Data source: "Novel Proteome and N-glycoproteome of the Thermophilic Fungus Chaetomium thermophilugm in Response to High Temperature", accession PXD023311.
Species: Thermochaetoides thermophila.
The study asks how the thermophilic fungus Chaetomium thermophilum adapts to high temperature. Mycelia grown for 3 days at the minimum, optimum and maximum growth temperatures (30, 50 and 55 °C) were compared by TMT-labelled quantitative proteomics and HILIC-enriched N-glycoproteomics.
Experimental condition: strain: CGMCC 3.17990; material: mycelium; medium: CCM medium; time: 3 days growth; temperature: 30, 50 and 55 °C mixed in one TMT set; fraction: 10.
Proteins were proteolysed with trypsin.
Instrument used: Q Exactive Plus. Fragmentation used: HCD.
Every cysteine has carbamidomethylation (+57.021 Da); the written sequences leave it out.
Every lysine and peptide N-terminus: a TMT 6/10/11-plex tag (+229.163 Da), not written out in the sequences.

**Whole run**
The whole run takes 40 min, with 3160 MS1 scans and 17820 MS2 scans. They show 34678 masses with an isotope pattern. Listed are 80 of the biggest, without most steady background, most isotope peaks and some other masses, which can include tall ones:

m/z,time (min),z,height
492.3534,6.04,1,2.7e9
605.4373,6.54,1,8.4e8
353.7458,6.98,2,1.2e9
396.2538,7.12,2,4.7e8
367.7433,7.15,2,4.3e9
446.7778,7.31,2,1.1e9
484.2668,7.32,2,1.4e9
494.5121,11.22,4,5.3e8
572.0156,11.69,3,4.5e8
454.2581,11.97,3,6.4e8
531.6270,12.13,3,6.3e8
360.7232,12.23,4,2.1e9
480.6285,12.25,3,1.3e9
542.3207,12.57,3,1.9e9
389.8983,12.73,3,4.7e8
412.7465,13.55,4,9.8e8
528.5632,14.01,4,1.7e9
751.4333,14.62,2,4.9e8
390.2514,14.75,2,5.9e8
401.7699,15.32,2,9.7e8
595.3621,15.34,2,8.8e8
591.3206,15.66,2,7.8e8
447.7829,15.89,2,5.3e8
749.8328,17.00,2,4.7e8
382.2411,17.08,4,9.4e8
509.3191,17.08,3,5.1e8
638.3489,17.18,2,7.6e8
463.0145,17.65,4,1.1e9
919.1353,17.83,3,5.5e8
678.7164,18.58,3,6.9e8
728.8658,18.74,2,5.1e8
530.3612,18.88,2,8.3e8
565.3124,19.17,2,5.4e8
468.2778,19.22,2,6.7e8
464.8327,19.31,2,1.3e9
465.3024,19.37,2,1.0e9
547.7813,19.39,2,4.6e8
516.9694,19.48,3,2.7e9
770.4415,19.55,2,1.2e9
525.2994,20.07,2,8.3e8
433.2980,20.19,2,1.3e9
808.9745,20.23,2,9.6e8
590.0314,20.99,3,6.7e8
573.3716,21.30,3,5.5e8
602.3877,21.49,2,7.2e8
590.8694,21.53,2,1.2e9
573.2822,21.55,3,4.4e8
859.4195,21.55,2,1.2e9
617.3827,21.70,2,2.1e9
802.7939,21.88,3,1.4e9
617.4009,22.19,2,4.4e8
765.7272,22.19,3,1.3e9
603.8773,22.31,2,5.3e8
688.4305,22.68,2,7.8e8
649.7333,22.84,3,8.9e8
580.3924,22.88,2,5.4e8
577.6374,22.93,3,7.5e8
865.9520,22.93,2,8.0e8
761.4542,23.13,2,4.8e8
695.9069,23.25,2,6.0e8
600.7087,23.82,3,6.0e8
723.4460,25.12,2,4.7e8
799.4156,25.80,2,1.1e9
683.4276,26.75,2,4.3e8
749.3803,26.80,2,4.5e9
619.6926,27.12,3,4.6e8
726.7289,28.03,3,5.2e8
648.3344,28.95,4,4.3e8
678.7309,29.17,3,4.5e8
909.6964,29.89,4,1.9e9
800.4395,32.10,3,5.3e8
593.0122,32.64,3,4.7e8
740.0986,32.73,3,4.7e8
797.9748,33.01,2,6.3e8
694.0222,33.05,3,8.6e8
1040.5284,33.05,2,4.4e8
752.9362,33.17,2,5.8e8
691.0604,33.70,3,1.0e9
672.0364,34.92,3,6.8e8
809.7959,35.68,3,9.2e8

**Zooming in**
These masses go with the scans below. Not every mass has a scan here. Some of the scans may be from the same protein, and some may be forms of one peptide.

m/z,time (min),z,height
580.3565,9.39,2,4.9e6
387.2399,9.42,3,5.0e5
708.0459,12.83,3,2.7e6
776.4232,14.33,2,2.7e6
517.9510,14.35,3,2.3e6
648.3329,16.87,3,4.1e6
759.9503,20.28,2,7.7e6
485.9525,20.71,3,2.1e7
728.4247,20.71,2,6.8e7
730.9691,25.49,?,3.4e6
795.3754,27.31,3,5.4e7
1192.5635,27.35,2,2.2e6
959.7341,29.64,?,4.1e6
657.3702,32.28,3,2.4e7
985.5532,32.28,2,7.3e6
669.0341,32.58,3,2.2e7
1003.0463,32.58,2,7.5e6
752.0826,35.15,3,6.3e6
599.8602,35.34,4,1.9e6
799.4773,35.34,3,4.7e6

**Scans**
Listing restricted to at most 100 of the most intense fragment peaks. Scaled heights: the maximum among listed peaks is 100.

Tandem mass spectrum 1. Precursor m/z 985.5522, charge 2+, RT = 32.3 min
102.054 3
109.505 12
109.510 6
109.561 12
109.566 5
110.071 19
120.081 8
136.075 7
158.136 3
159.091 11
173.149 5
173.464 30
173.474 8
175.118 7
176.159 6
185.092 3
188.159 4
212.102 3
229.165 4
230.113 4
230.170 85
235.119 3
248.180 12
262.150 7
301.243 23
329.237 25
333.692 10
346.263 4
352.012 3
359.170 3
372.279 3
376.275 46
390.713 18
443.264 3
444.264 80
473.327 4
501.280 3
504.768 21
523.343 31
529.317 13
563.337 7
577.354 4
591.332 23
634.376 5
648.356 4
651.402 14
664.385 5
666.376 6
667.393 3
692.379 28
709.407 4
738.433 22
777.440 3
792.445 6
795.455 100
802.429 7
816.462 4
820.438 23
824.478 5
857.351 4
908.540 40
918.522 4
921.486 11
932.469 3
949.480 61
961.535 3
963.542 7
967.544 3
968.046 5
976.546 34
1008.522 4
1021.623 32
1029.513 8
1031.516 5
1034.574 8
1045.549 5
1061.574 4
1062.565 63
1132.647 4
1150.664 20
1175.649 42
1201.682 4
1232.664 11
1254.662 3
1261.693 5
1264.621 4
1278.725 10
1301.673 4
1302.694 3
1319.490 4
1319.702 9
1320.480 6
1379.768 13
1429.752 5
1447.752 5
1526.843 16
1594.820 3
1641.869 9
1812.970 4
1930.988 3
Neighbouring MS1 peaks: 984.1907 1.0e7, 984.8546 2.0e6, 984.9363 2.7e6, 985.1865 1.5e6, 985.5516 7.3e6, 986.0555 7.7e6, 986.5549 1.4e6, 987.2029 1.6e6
Putative IDs:
1) VDFTQELIGSQFK, 99%
Protein: Putative iron-sulfur protein (CTHT_0071210, G0SFK9, Chaetomium thermophilum)
Explained peaks:
ion	m/z
immonium E	102.054
immonium F	120.081
int. TQ-H2O	212.102
int. TQ	230.113
tag ion	230.170
a1	301.243
b1	329.237
y1	376.275
b2	444.264
y2	523.343
a3	563.337
b3	591.332
y3-NH3	634.376
y3	651.402
a4	664.385
b4	692.379
y4	738.433
y5-H2O	777.440
a5	792.445
y5	795.455
b5-H2O	802.429
b5	820.438
y6	908.540
a6	921.486
b6	949.480
p-H2O++	976.546
y7	1021.623
a7	1034.574
b7	1062.565
y8-H2O	1132.647
y8	1150.664
b8	1175.649
b9	1232.664
y9-NH3	1261.693
y9	1278.725
b10	1319.702
y10	1379.768
b11-H2O	1429.752
b11	1447.752
y11	1526.843
b12	1594.820
y12	1641.869

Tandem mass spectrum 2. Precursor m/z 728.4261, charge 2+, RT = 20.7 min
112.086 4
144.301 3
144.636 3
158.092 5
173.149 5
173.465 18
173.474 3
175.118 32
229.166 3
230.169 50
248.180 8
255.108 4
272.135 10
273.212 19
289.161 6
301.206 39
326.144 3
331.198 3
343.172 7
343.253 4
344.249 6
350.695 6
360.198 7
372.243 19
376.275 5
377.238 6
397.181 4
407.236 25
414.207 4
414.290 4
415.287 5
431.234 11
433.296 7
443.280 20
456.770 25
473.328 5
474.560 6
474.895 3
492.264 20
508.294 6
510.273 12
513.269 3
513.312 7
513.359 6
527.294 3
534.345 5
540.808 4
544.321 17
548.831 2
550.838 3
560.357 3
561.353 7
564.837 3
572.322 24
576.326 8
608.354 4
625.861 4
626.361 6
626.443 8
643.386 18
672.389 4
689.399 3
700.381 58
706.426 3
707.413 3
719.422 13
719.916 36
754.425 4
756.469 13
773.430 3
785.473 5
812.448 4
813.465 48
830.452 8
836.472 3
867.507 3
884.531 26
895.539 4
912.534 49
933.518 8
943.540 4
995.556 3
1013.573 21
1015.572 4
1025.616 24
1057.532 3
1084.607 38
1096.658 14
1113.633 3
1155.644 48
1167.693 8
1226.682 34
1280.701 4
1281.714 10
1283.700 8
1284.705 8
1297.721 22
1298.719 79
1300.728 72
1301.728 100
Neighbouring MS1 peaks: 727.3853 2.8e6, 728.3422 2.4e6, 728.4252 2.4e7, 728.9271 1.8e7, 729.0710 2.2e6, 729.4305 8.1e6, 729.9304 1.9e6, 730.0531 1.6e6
Putative IDs:
1) AAAEQIVLAANR, 99%
Protein: Sterol-4-alpha-carboxylate 3-dehydrogenase ERG26, decarboxylating (CTHT_0009530, G0S0C5, Chaetomium thermophilum)
Explained peaks:
ion	m/z
immonium R-NH3	112.086
y1-NH3	158.092
y1	175.118
tag ion	230.169
y2-NH3	272.135
a1	273.212
y2	289.161
b1	301.206
y3-NH3	343.172
a2	344.249
y3	360.198
b2	372.243
y4-NH3	414.207
a3	415.287
y4	431.234
b3	443.280
y5-NH3	527.294
y5	544.321
b4	572.322
y6-NH3	626.361
y6	643.386
a5	672.389
b5	700.381
p-H2O++	719.422
p-NH3++	719.916
y7	756.469
a6	785.473
b6	813.465
y8-NH3	867.507
y8	884.531
b7	912.534
y9-H2O	995.556
y9	1013.573
b8	1025.616
y10	1084.607
b9	1096.658
y11	1155.644
b10	1167.693

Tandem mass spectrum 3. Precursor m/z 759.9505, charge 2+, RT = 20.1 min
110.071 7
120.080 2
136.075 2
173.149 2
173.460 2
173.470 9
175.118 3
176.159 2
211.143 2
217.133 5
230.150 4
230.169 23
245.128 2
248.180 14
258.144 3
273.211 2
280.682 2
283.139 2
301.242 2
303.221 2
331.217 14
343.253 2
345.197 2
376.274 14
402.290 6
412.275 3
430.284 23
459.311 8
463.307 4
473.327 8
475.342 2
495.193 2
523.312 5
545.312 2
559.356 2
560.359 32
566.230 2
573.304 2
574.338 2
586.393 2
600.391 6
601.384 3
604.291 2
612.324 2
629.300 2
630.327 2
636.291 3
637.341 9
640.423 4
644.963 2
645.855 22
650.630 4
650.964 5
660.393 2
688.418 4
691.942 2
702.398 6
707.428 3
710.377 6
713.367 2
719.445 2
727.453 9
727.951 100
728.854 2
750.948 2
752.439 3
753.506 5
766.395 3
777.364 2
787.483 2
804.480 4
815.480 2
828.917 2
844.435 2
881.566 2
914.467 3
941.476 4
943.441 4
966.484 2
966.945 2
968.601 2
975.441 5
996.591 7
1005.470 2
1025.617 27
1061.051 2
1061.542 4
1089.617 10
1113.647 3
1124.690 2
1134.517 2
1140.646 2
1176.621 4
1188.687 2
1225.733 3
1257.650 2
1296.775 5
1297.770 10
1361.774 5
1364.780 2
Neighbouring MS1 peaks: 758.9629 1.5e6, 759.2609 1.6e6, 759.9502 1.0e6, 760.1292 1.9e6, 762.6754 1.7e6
Putative IDs:
1) TVPLIQDM[Oxidation]K, 99%
Protein: NIPSNAP domain-containing protein (CTHT_0010700, G0S0N9, Chaetomium thermophilum)
Explained peaks:
ion	m/z
tag ion	230.169
a1	303.221
b1	331.217
y1	376.274
a2	402.290
b2-H2O	412.275
b2	430.284
y2-CH4SO	459.311
y2	523.312
y7++	545.312
y3-CH4SO	574.338
b4	640.423
y4-CH4SO	702.398
p-CH4SO++	727.951
p-H2O++	750.948
b5	753.506
y4	766.395
y5-CH4SO	815.480
b6	881.566
a7	968.601
b7	996.591
y7-CH4SO	1025.617
y7	1089.617
y8-CH4SO	1124.690
y8	1188.687

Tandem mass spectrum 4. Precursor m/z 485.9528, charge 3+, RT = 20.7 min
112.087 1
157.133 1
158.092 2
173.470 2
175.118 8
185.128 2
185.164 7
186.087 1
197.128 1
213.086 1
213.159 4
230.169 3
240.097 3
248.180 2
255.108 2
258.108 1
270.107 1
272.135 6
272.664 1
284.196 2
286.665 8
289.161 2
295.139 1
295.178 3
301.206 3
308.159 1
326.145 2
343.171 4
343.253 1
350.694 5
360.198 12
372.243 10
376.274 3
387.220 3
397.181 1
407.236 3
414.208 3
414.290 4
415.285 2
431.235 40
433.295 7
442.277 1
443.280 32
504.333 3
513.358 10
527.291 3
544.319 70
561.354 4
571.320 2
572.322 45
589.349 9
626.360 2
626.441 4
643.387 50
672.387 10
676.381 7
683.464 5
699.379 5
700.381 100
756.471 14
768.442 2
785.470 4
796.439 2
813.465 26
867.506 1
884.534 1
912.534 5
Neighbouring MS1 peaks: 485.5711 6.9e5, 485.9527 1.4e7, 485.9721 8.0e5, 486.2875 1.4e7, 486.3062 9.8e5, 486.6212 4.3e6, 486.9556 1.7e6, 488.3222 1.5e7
The same neutral mass as scan 2, in a different charge state and at about the same time. Recurring here: scan 2's y1, y2, y3, y4, y5, y6, y7 and y8.
Putative IDs:
1) AAAEQIVLAANR, 99%
Protein: Sterol-4-alpha-carboxylate 3-dehydrogenase ERG26, decarboxylating (CTHT_0009530, G0S0C5, Chaetomium thermophilum)
Explained peaks:
ion	m/z
immonium R-NH3	112.087
int. LA-CO	157.133
y1-NH3	158.092
y1	175.118
int. LA	185.128
int. IV-CO	185.164
int. AN	186.087
int. IV	213.159
tag ion	230.169
int. EQ-H2O	240.097
int. EQ	258.108
y2-NH3	272.135
y5++	272.664
int. VLA	284.196
y2	289.161
b1	301.206
y3-NH3	343.171
y3	360.198
b2	372.243
y4-NH3	414.208
a3	415.285
y4	431.235
b3	443.280
y5-NH3	527.291
y5	544.319
b4	572.322
y6-NH3	626.360
y6	643.387
a5	672.387
b5	700.381
y7	756.471
a6	785.470
b6-NH3	796.439
b6	813.465
y8-NH3	867.506
y8	884.534
b7	912.534

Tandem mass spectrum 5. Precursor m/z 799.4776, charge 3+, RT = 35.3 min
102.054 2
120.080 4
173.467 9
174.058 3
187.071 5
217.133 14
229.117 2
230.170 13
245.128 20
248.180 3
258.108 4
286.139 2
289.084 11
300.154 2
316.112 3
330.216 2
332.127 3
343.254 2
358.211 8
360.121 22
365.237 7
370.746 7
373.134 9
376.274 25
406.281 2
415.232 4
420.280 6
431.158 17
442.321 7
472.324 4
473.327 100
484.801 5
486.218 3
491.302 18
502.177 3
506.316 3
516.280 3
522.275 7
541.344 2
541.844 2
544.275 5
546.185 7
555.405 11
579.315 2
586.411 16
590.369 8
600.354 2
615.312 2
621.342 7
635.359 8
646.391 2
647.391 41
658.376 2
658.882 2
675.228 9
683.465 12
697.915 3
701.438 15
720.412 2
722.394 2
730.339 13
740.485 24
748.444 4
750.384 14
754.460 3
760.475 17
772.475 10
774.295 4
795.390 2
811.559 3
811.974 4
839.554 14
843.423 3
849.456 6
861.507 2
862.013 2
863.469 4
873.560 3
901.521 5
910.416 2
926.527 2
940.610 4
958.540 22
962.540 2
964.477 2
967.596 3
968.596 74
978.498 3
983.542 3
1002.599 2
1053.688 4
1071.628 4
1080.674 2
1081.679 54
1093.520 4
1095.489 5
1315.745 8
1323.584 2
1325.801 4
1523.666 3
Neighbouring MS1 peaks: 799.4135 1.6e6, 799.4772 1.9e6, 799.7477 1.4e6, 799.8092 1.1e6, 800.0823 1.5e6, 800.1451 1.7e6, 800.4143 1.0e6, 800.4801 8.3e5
Putative IDs:
1) LVIQGVEIPFLGEADIPK, 99%
Protein: DNA damage-inducible protein 1 (CTHT_0029630, G0S8E8, Chaetomium thermophilum)
Explained peaks:
ion	m/z
immonium E	102.054
immonium F	120.080
int. GE	187.071
int. PF-CO	217.133
int. VE	229.117
tag ion	230.170
int. PF	245.128
int. GEA	258.108
int. GVE	286.139
int. LGE	300.154
int. EAD	316.112
b1	343.254
int. IPF	358.211
int. GEAD	373.134
y1	376.274
int. PFLG	415.232
b2	442.321
y2	473.327
int. PFLGE	544.275
b3	555.405
y3	586.411
int. PFLGEA	615.312
y10++	658.376
y10++ iso1	658.882
b4	683.465
y4	701.438
b5	740.485
y5-H2O	754.460
y5	772.475
a6	811.559
b6	839.554
y6	901.521
y7	958.540
b7	968.596
a8	1053.688
y8	1071.628
b8	1081.679
y10	1315.745
b10	1325.801

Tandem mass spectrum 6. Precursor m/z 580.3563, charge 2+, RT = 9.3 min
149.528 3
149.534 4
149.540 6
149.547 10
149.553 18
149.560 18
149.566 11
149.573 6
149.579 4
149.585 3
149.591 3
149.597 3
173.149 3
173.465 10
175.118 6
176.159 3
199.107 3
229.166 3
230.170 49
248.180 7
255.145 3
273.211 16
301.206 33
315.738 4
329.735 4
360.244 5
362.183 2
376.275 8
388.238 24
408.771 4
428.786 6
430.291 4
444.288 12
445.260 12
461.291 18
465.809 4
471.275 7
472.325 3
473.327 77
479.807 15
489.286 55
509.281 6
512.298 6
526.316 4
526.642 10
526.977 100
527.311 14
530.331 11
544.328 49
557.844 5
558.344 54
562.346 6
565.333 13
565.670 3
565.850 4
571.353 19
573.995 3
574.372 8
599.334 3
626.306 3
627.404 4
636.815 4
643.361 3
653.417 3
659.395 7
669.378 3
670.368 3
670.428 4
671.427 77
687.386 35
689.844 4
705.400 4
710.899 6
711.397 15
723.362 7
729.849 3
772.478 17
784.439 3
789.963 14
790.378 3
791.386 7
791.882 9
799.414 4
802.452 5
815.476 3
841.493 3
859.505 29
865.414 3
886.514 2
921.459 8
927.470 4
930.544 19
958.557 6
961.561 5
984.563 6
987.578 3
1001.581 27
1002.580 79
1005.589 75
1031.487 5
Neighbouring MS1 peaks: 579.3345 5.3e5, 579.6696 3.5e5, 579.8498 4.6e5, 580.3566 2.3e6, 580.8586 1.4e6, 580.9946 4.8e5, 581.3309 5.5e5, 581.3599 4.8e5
Putative IDs:
1) ASTPTPK, 99%
Protein: Mannose-P-dolichol utilization defect 1 protein homolog (CTHT_0058880, G0SCZ1, Chaetomium thermophilum)
Explained peaks:
ion	m/z
tag ion	230.170
a1	273.211
b1	301.206
a2	360.244
y1	376.275
b2	388.238
a3	461.291
b3-H2O	471.275
y2	473.327
b3	489.286
p-H2O++	571.353
y3	574.372
y4-H2O	653.417
a5	659.395
b5-H2O	669.378
y4	671.427
b5	687.386
y5	772.478
b6	784.439
y6-H2O	841.493
y6	859.505

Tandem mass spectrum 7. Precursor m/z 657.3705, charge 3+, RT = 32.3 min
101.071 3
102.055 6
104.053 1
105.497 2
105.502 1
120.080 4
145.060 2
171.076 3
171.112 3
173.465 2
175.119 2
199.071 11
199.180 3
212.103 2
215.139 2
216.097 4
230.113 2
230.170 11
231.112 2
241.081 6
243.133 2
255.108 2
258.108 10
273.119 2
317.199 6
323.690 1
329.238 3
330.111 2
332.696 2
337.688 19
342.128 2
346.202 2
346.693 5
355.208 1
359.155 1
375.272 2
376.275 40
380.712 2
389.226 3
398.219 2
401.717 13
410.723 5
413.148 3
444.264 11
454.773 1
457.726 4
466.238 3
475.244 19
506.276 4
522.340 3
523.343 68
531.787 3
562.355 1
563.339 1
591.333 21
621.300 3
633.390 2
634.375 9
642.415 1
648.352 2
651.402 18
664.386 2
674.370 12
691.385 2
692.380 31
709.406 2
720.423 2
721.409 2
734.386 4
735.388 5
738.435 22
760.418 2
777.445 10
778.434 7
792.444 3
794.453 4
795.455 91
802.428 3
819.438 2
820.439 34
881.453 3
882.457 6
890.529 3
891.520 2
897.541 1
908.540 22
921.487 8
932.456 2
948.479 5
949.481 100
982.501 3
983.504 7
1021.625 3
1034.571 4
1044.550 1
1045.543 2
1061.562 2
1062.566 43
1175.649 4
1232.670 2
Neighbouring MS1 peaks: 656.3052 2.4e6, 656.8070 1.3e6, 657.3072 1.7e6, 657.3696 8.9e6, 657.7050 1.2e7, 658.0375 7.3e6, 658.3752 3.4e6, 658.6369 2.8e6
The same neutral mass as scan 1, in a different charge state and at about the same time. The peaks in common include scan 1's b9, y1, y2, y3, y4, y5, y6 and y7.
Putative IDs:
1) VDFTQELIGSQFK, 99%
Protein: Putative iron-sulfur protein (CTHT_0071210, G0SFK9, Chaetomium thermophilum)
Explained peaks:
ion	m/z
immonium Q	101.071
immonium E	102.055
immonium F	120.080
int. GS	145.060
int. IG	171.112
int. TQ-H2O	212.103
int. EL-CO	215.139
int. SQ	216.097
int. TQ	230.113
tag ion	230.170
int. EL	243.133
int. GSQ-H2O	255.108
int. QE	258.108
int. GSQ	273.119
b1	329.238
int. TQE	359.155
y1	376.275
y5-H2O++	389.226
b2	444.264
y6++	454.773
y2	523.343
a3	563.339
b3	591.333
y3-H2O	633.390
y3-NH3	634.375
y3	651.402
a4	664.386
b4-H2O	674.370
b4	692.380
y4-H2O	720.423
y4-NH3	721.409
y4	738.435
y5-H2O	777.445
y5-NH3	778.434
a5	792.444
y5	795.455
b5-H2O	802.428
b5	820.439
y6-H2O	890.529
y6-NH3	891.520
y6	908.540
a6	921.487
b6-NH3	932.456
b6	949.481
y7	1021.625
a7	1034.571
b7-H2O	1044.550
b7-NH3	1045.543
b7	1062.566
b8	1175.649
b9	1232.670

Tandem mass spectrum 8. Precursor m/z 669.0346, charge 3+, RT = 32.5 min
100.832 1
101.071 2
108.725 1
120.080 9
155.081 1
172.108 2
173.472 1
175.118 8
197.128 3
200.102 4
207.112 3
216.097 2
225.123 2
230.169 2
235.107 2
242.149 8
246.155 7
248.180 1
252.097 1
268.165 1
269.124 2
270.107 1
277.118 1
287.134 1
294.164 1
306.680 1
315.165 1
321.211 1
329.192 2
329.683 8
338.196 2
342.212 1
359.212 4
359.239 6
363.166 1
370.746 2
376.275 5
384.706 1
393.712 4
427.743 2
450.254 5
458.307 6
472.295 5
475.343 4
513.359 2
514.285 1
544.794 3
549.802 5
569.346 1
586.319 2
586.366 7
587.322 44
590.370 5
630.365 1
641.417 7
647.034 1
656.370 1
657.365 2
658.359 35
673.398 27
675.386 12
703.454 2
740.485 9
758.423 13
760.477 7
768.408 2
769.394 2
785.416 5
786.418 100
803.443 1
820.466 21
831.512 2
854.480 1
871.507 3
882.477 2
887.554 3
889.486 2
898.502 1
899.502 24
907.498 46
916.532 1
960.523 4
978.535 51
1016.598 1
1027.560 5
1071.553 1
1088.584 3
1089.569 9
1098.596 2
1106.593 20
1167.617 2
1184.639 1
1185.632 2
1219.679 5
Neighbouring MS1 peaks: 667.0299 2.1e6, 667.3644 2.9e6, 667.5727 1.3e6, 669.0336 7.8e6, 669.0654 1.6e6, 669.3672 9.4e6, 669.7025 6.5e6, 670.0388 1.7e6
Putative IDs:
1) ELDAQLQASFSQVLAR, 99%
Protein: NIPSNAP domain-containing protein (CTHT_0010700, G0S0N9, Chaetomium thermophilum)
Explained peaks:
ion	m/z
immonium Q	101.071
immonium F	120.080
int. AQ-CO	172.108
y1	175.118
int. AQ	200.102
int. SF-CO	207.112
int. SQ	216.097
tag ion	230.169
int. SF	235.107
int. QL	242.149
y2	246.155
int. QAS-H2O	269.124
int. QAS	287.134
int. SQV	315.165
y3-NH3	342.212
b1	359.212
y3	359.239
int. FSQ	363.166
y4	458.307
b2	472.295
y10-H2O++	544.794
y5	586.366
b3	587.322
a4	630.365
y6-NH3	656.370
b4	658.359
y6	673.398
a5	758.423
b5-H2O	768.408
b5-NH3	769.394
b5	786.418
y7-NH3	803.443
y7	820.466
a6	871.507
b6-NH3	882.477
y8-H2O	889.486
b6	899.502
y8	907.498
y9-H2O	960.523
y9	978.535
b7	1027.560
y10-H2O	1088.584
y10-NH3	1089.569
b8	1098.596
y10	1106.593
b9-H2O	1167.617
b9	1185.632
y11	1219.679
Looks chimeric with: AIVQVFEGTAGIDVK [z=3] - y1 376.275, y2 475.343, b3 513.359, y3 590.370, b4 641.417, y4 703.454, b5 740.485, y5 760.477, y6 831.512, b6 887.554, b7 1016.598

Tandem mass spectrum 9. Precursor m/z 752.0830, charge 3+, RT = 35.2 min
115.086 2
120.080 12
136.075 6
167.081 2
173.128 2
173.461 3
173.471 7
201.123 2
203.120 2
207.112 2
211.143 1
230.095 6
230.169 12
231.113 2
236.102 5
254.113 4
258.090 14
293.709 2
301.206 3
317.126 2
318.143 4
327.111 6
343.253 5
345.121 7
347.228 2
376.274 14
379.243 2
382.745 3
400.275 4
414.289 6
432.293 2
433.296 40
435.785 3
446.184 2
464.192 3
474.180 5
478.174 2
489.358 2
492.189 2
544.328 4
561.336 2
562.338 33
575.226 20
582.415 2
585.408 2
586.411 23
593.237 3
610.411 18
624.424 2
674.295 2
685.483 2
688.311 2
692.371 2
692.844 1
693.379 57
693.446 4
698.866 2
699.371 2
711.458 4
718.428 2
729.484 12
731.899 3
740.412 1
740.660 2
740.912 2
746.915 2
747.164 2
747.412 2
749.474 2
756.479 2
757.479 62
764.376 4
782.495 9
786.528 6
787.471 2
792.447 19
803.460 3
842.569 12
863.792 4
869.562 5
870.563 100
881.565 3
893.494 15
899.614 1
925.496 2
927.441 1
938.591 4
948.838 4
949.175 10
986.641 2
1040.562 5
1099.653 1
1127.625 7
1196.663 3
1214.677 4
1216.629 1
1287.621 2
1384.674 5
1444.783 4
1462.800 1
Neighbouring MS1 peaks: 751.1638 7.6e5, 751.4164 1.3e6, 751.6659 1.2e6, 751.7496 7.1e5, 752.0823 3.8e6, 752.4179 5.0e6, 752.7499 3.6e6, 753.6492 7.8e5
Putative IDs:
1) IGPLFLPCSFTVMEGK, 99%
Protein: DNA damage-inducible protein 1 (CTHT_0029630, G0S8E8, Chaetomium thermophilum)
Explained peaks:
ion	m/z
immonium F	120.080
int. TV-CO	173.128
int. TV	201.123
int. PL	211.143
int. PC-CO	230.095
tag ion	230.169
int. PC	258.090
int. PCS-H2O	327.111
b1	343.253
int. PCS	345.121
y1	376.274
b2	400.275
y2	433.296
int. PCSF	492.189
y3-H2O	544.328
y3	562.338
a4	582.415
int. PCSFT	593.237
b4	610.411
y10++	692.844
y4	693.379
a5	729.484
b5	757.479
y5	792.447
a6	842.569
b6	870.563
y6	893.494
y7	1040.562
p++	1127.625
b9-H2O	1196.663
b9	1214.677
y9	1287.621
y10	1384.674
b11-H2O	1444.783
b11	1462.800

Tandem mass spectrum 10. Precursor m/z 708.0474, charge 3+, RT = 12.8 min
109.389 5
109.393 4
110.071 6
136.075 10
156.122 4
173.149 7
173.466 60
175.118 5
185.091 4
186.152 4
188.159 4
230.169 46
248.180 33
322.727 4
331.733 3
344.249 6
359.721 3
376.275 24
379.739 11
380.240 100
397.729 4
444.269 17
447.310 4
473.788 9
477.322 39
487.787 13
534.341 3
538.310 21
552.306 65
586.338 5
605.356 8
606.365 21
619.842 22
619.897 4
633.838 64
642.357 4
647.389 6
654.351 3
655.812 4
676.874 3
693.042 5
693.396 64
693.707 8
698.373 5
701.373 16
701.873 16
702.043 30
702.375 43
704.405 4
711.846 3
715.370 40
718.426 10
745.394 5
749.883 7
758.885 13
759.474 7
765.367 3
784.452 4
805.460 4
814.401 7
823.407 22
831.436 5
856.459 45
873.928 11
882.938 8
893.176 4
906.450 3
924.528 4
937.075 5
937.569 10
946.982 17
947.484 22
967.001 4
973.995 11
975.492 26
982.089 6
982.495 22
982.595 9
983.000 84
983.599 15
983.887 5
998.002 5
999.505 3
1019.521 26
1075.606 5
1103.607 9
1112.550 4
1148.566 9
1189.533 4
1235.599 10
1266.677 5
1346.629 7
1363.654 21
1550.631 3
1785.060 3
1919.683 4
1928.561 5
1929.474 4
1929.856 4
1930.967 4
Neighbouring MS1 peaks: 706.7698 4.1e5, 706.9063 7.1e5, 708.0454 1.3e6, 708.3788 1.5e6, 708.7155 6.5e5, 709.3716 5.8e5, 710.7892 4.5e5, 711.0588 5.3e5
Putative IDs:
1) GKDQSEYYSETK, 99%
Protein: Sterol-4-alpha-carboxylate 3-dehydrogenase ERG26, decarboxylating (CTHT_0009530, G0S0C5, Chaetomium thermophilum)
Explained peaks:
ion	m/z
immonium Y	136.075
tag ion	230.169
b2++	322.727
y1	376.275
b3++	380.240
b4++	444.269
y2	477.322
b5++	487.787
b6++	552.306
y3	606.365
b7++	633.838
y4	693.396
p-H2O+++	702.043
p-NH3+++	702.375
b8++	715.370
b9-H2O++	749.883
b9++	758.885
b3	759.474
b10-H2O++	814.401
b10++	823.407
y5	856.459
b11++	873.928
y6	1019.521
a6	1075.606
b6	1103.607
y7	1148.566
y8	1235.599
b7	1266.677
y9-NH3	1346.629
y9	1363.654

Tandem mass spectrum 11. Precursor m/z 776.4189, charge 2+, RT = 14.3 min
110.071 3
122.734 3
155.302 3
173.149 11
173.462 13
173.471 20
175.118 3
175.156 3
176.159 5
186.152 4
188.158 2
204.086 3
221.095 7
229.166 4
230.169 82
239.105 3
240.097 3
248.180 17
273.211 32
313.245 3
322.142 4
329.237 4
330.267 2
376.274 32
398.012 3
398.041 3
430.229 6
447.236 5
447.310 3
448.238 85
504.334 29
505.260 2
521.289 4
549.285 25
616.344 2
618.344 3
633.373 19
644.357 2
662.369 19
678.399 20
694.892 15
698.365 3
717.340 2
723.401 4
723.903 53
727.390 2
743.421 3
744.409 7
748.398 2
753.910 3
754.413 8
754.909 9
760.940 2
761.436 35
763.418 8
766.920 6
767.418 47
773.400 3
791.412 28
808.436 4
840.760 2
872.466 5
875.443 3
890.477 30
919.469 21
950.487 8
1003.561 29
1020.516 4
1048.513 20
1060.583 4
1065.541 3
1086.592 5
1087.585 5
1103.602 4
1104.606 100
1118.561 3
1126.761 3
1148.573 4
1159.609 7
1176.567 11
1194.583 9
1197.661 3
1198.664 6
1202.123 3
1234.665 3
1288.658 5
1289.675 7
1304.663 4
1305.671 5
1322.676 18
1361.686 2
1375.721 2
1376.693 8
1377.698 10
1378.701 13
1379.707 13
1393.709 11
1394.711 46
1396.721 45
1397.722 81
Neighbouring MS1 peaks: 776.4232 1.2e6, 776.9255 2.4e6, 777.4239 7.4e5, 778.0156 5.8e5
Putative IDs:
1) W[Dioxidation]TLEQEQK, 90%
Protein: Sterol-4-alpha-carboxylate 3-dehydrogenase ERG26, decarboxylating (CTHT_0009530, G0S0C5, Chaetomium thermophilum)
Explained peaks:
ion	m/z
tag ion	230.169
y1	376.274
b1	448.238
y2	504.334
a2	521.289
b2	549.285
y3-NH3	616.344
y3	633.373
b3-H2O	644.357
b3	662.369
y4-H2O	743.421
y4-NH3	744.409
y4	761.436
a4	763.418
p-H2O++	767.418
b4-H2O	773.400
b4	791.412
y5-H2O	872.466
y5	890.477
b5	919.469
y6	1003.561
a6	1020.516
b6	1048.513
y7-H2O	1086.592
y7-NH3	1087.585
y7	1104.606
a7	1148.573
b7	1176.567

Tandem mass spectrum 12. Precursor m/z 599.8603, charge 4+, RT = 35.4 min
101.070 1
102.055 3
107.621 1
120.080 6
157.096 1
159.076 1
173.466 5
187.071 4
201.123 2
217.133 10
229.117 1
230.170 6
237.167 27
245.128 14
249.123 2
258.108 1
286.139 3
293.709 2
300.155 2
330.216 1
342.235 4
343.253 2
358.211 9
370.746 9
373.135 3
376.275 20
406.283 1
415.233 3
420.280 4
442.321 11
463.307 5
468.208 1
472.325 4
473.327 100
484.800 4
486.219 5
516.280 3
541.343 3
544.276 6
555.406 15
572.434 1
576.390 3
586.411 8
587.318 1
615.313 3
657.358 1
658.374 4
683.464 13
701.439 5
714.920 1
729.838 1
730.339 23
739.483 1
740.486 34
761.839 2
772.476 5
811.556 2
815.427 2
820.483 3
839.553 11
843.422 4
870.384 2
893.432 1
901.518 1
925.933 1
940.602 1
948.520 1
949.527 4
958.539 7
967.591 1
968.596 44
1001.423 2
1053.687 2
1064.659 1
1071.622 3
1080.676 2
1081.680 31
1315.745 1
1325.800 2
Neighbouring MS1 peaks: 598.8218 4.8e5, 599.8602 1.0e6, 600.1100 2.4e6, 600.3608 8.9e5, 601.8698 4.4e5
Same neutral mass as scan 5, at another charge and at about the same time. The peaks in common include that scan's y3, y4, y5, y6, y7, y8, y10 and y10++.
Putative IDs:
1) LVIQGVEIPFLGEADIPK, 99%
Protein: DNA damage-inducible protein 1 (CTHT_0029630, G0S8E8, Chaetomium thermophilum)
Explained peaks:
ion	m/z
immonium Q	101.070
immonium E	102.055
immonium F	120.080
int. GV	157.096
int. GE-CO	159.076
int. GE	187.071
int. VE-CO	201.123
int. PF-CO	217.133
int. VE	229.117
tag ion	230.170
y2++	237.167
int. PF	245.128
int. GEA	258.108
int. GVE	286.139
y3++	293.709
int. LGE	300.155
b1	343.253
int. IPF	358.211
int. GEAD	373.135
y1	376.275
int. PFLG	415.233
b2	442.321
y2	473.327
int. PFLGE	544.276
b3	555.406
y3	586.411
int. PFLGEA	615.313
y10++	658.374
b4	683.464
y4	701.439
y11++	714.920
b5	740.486
y5	772.476
a6	811.556
b6	839.553
y6	901.518
a7	940.602
y7	958.539
b7	968.596
a8	1053.687
b8-NH3	1064.659
y8	1071.622
b8	1081.680
y10	1315.745
b10	1325.800

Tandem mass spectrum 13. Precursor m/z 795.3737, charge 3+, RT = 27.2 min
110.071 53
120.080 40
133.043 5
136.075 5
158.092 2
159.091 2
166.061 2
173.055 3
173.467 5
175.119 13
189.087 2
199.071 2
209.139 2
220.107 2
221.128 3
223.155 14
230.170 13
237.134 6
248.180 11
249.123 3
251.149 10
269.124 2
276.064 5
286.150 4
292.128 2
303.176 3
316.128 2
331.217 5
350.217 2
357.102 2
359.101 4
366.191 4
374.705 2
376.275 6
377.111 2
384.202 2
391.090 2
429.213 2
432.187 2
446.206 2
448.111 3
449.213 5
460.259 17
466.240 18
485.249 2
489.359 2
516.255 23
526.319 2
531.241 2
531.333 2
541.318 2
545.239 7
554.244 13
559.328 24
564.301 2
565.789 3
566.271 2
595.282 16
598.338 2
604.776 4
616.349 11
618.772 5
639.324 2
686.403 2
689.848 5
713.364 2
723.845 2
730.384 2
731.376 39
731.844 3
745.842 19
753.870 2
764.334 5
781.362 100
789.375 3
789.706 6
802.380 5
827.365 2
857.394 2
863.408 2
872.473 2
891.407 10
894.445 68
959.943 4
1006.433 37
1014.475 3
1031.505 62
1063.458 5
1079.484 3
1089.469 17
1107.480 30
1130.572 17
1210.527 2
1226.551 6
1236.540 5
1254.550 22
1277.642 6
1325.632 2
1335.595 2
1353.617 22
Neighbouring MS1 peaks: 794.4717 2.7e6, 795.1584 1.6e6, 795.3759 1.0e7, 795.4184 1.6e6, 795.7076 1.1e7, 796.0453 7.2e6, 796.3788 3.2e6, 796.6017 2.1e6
Putative IDs:
1) TEVGDCDTFVHIWEYQR, 99%
Protein: NIPSNAP domain-containing protein (CTHT_0010700, G0S0N9, Chaetomium thermophilum)
Explained peaks:
ion	m/z
immonium H	110.071
immonium F	120.080
immonium C(cam)	133.043
immonium Y	136.075
y1-NH3	158.092
immonium W	159.091
int. GD	173.055
y1	175.119
int. VH-CO	209.139
int. TF-CO	221.128
int. HI-CO	223.155
tag ion	230.170
int. VH	237.134
int. TF	249.123
int. HI	251.149
int. DC	276.064
y2-NH3	286.150
int. YQ	292.128
y2	303.176
int. WE	316.128
b1	331.217
int. VHI	350.217
int. CDT-H2O	359.101
int. CDT	377.111
int. FVH	384.202
int. DCD	391.090
int. IWE	429.213
int. GDCD	448.111
y3-NH3	449.213
b2	460.259
y3	466.240
int. TFVH	485.249
y7++	516.255
a3	531.333
b3-H2O	541.318
b3	559.328
y8++	565.789
int. HIWE	566.271
y4	595.282
b4-H2O	598.338
b4	616.349
y9++	639.324
y10++	689.848
b5-H2O	713.364
b5	731.376
b11++	745.842
y5-NH3	764.334
y5	781.362
p-H2O+++	789.375
p-NH3+++	789.706
b12++	802.380
a6	863.408
b6	891.407
y6	894.445
b14++	959.943
b7	1006.433
y7-NH3	1014.475
y7	1031.505
a8	1079.484
b8-H2O	1089.469
b8	1107.480
y8	1130.572
a9	1226.551
b9-H2O	1236.540
b9	1254.550
y9	1277.642
b10-H2O	1335.595
b10	1353.617

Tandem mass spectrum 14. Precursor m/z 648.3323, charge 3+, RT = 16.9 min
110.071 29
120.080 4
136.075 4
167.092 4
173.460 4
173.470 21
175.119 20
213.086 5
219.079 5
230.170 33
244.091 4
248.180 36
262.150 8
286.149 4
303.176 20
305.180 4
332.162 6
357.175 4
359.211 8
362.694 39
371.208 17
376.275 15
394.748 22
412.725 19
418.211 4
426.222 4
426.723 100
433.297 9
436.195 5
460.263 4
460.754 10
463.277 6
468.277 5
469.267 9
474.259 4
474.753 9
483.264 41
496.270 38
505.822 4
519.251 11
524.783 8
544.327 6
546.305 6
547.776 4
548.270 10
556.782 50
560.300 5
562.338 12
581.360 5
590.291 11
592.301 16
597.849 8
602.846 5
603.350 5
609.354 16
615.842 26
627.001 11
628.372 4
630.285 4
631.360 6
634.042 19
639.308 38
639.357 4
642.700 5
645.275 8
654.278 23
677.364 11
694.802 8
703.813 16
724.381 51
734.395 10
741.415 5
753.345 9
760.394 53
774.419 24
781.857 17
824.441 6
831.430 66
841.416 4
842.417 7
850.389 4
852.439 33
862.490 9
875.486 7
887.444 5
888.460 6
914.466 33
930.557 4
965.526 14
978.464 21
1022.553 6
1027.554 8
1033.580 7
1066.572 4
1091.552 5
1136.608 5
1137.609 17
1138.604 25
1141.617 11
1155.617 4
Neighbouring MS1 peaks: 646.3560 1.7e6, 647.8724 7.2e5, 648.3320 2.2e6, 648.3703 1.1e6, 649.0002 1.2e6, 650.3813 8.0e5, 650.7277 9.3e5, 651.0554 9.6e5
Putative IDs:
1) EHIDQLM[Oxidation]ALGASEQR, 99%
Protein: DNA damage-inducible protein 1 (CTHT_0029630, G0S8E8, Chaetomium thermophilum)
Explained peaks:
ion	m/z
immonium H	110.071
y1	175.119
int. M[Oxidation]A	219.079
tag ion	230.170
int. DQ	244.091
y2-NH3	286.149
y2	303.176
b3++	305.180
int. LM[Oxidation]A	332.162
int. IDQ	357.175
b1	359.211
b4++	362.694
b5-NH3++	418.211
b5++	426.723
a2	468.277
b6-H2O++	474.259
b6-NH3++	474.753
b6++	483.264
b2	496.270
y4	519.251
b7-H2O++	547.776
b7-NH3++	548.270
b7++	556.782
a3	581.360
y5	590.291
b8++	592.301
b3	609.354
p-CH4SO+++	627.001
y6-NH3	630.285
b4	724.381
y7	760.394
a5	824.441
y8	831.430
b5	852.439
y9-CH4SO	914.466
b6	965.526
y9	978.464
y10-CH4SO	1027.554
y10	1091.552

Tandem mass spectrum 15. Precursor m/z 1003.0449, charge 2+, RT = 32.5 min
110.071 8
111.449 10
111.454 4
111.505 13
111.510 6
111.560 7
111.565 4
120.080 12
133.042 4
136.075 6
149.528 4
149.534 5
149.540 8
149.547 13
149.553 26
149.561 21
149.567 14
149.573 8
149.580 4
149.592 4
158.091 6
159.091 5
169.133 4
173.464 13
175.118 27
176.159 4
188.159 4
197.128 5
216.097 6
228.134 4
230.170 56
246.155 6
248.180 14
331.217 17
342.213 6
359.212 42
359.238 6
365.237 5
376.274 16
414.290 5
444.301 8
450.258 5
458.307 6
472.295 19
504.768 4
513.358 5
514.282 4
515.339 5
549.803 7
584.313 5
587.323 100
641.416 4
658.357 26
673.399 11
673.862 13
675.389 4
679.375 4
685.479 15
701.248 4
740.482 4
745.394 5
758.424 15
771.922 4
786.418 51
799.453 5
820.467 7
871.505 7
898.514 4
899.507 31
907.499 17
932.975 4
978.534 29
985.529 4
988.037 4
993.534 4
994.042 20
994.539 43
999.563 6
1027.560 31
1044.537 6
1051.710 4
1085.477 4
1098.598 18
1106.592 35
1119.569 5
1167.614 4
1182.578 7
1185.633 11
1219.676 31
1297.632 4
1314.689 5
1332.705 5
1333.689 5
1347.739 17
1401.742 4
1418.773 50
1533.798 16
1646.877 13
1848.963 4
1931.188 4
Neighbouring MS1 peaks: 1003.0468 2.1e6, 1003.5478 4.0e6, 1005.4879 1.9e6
The same neutral mass as scan 8, in a different charge state and at about the same time. Shared peaks include scan 8's y3, y4, y6, y7, y8, y9, y10 and y11.
Putative IDs:
1) ELDAQLQASFSQVLAR, 99%
Protein: NIPSNAP domain-containing protein (CTHT_0010700, G0S0N9, Chaetomium thermophilum)
Explained peaks:
ion	m/z
immonium F	120.080
y1-NH3	158.091
y1	175.118
int. SQ	216.097
int. QV	228.134
tag ion	230.170
y2	246.155
a1	331.217
y3-NH3	342.213
b1	359.212
y3	359.238
a2	444.301
y4	458.307
b2	472.295
b3	587.323
b4	658.357
y6	673.399
a5	758.424
b5	786.418
y7	820.467
a6	871.505
b6	899.507
y8	907.499
y9	978.534
p-H2O++	994.042
p-NH3++	994.539
a7	999.563
b7	1027.560
b8	1098.598
y10	1106.592
b9-H2O	1167.614
b9	1185.633
y11	1219.676
b10-H2O	1314.689
b10	1332.705
y12	1347.739
y13	1418.773
y14	1533.798

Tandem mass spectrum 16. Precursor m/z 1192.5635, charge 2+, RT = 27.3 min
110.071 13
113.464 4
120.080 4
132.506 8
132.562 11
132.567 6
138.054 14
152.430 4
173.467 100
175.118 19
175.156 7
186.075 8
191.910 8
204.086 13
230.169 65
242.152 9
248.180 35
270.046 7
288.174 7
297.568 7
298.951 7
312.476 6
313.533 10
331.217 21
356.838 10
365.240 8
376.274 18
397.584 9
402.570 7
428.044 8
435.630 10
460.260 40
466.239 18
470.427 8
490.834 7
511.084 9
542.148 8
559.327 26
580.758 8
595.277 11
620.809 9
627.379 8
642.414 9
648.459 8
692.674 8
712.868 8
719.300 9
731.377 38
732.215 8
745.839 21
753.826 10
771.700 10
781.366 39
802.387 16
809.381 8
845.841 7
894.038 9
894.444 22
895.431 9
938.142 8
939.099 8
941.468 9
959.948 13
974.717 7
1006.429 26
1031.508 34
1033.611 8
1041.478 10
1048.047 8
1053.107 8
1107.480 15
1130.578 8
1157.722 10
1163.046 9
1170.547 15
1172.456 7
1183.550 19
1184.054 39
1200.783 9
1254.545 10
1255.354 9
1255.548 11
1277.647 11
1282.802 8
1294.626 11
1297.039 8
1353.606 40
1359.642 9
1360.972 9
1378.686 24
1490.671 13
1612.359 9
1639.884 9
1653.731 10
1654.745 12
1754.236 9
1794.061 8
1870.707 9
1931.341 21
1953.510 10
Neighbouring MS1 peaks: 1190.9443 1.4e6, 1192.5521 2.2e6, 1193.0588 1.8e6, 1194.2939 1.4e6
Same neutral mass as scan 13, at another charge and at about the same time. Recurring here: that scan's y1, y3, y4, y5, y6, y7, y8 and y9.
Putative IDs:
1) TEVGDCDTFVHIWEYQR, 99%
Protein: NIPSNAP domain-containing protein (CTHT_0010700, G0S0N9, Chaetomium thermophilum)
Explained peaks:
ion	m/z
immonium H	110.071
immonium F	120.080
y1	175.118
tag ion	230.169
b1	331.217
b2	460.260
y3	466.239
b3	559.327
y4	595.277
b5	731.377
b11++	745.839
y5	781.366
b12++	802.387
y6	894.444
b13++	895.431
b14++	959.948
b7	1006.429
y7	1031.508
b15++	1041.478
b8	1107.480
y8	1130.578
p-H2O++	1183.550
p-NH3++	1184.054
b9	1254.545
b9 iso1	1255.548
y9	1277.647
b10	1353.606
y10	1378.686
b11	1490.671
y12	1653.731
y12 iso1	1654.745

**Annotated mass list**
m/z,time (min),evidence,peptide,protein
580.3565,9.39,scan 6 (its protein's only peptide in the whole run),ASTPTPK,Mannose-P-dolichol utilization defect 1 protein homolog (G0SCZ1) (rests on one peptide)
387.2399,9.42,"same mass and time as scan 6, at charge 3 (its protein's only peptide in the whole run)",ASTPTPK,Mannose-P-dolichol utilization defect 1 protein homolog (G0SCZ1) (rests on one peptide)
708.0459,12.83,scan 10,GKDQSEYYSETK,"Sterol-4-alpha-carboxylate 3-dehydrogenase ERG26, decarboxylating (G0S0C5)"
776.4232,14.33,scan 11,W[Dioxidation]TLEQEQK,"Sterol-4-alpha-carboxylate 3-dehydrogenase ERG26, decarboxylating (G0S0C5)"
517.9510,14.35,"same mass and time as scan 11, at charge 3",W[Dioxidation]TLEQEQK,"Sterol-4-alpha-carboxylate 3-dehydrogenase ERG26, decarboxylating (G0S0C5)"
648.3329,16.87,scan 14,EHIDQLM[Oxidation]ALGASEQR,DNA damage-inducible protein 1 (G0S8E8)
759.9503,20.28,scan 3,TVPLIQDM[Oxidation]K,NIPSNAP domain-containing protein (G0S0N9)
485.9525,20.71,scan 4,AAAEQIVLAANR,"Sterol-4-alpha-carboxylate 3-dehydrogenase ERG26, decarboxylating (G0S0C5)"
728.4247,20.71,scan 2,AAAEQIVLAANR,"Sterol-4-alpha-carboxylate 3-dehydrogenase ERG26, decarboxylating (G0S0C5)"
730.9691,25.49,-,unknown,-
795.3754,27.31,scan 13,TEVGDCDTFVHIWEYQR,NIPSNAP domain-containing protein (G0S0N9)
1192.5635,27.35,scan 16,TEVGDCDTFVHIWEYQR,NIPSNAP domain-containing protein (G0S0N9)
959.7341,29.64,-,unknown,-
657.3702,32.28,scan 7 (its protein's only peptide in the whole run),VDFTQELIGSQFK,Putative iron-sulfur protein (G0SFK9) (rests on one peptide)
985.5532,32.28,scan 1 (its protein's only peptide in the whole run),VDFTQELIGSQFK,Putative iron-sulfur protein (G0SFK9) (rests on one peptide)
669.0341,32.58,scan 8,ELDAQLQASFSQVLAR,NIPSNAP domain-containing protein (G0S0N9)
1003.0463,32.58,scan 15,ELDAQLQASFSQVLAR,NIPSNAP domain-containing protein (G0S0N9)
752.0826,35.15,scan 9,IGPLFLPCSFTVMEGK,DNA damage-inducible protein 1 (G0S8E8)
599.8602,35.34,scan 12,LVIQGVEIPFLGEADIPK,DNA damage-inducible protein 1 (G0S8E8)
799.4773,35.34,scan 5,LVIQGVEIPFLGEADIPK,DNA damage-inducible protein 1 (G0S8E8)

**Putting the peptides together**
- Scans 2, 4, 10 and 11: 3 peptides of Sterol-4-alpha-carboxylate 3-dehydrogenase ERG26, decarboxylating (CTHT_0009530, G0S0C5, Chaetomium thermophilum). These scans cover residues 150-173 and 361-368 of its 374 residues.
- Scans 3, 8, 13, 15 and 16: 3 peptides of NIPSNAP domain-containing protein (CTHT_0010700, G0S0N9, Chaetomium thermophilum). These scans cover residues 124-139, 186-202 and 334-342 of its 355 residues.
- Scans 5, 9, 12 and 14: 3 peptides of DNA damage-inducible protein 1 (CTHT_0029630, G0S8E8, Chaetomium thermophilum). These scans cover residues 363-378, 403-420 and 471-485 of its 507 residues.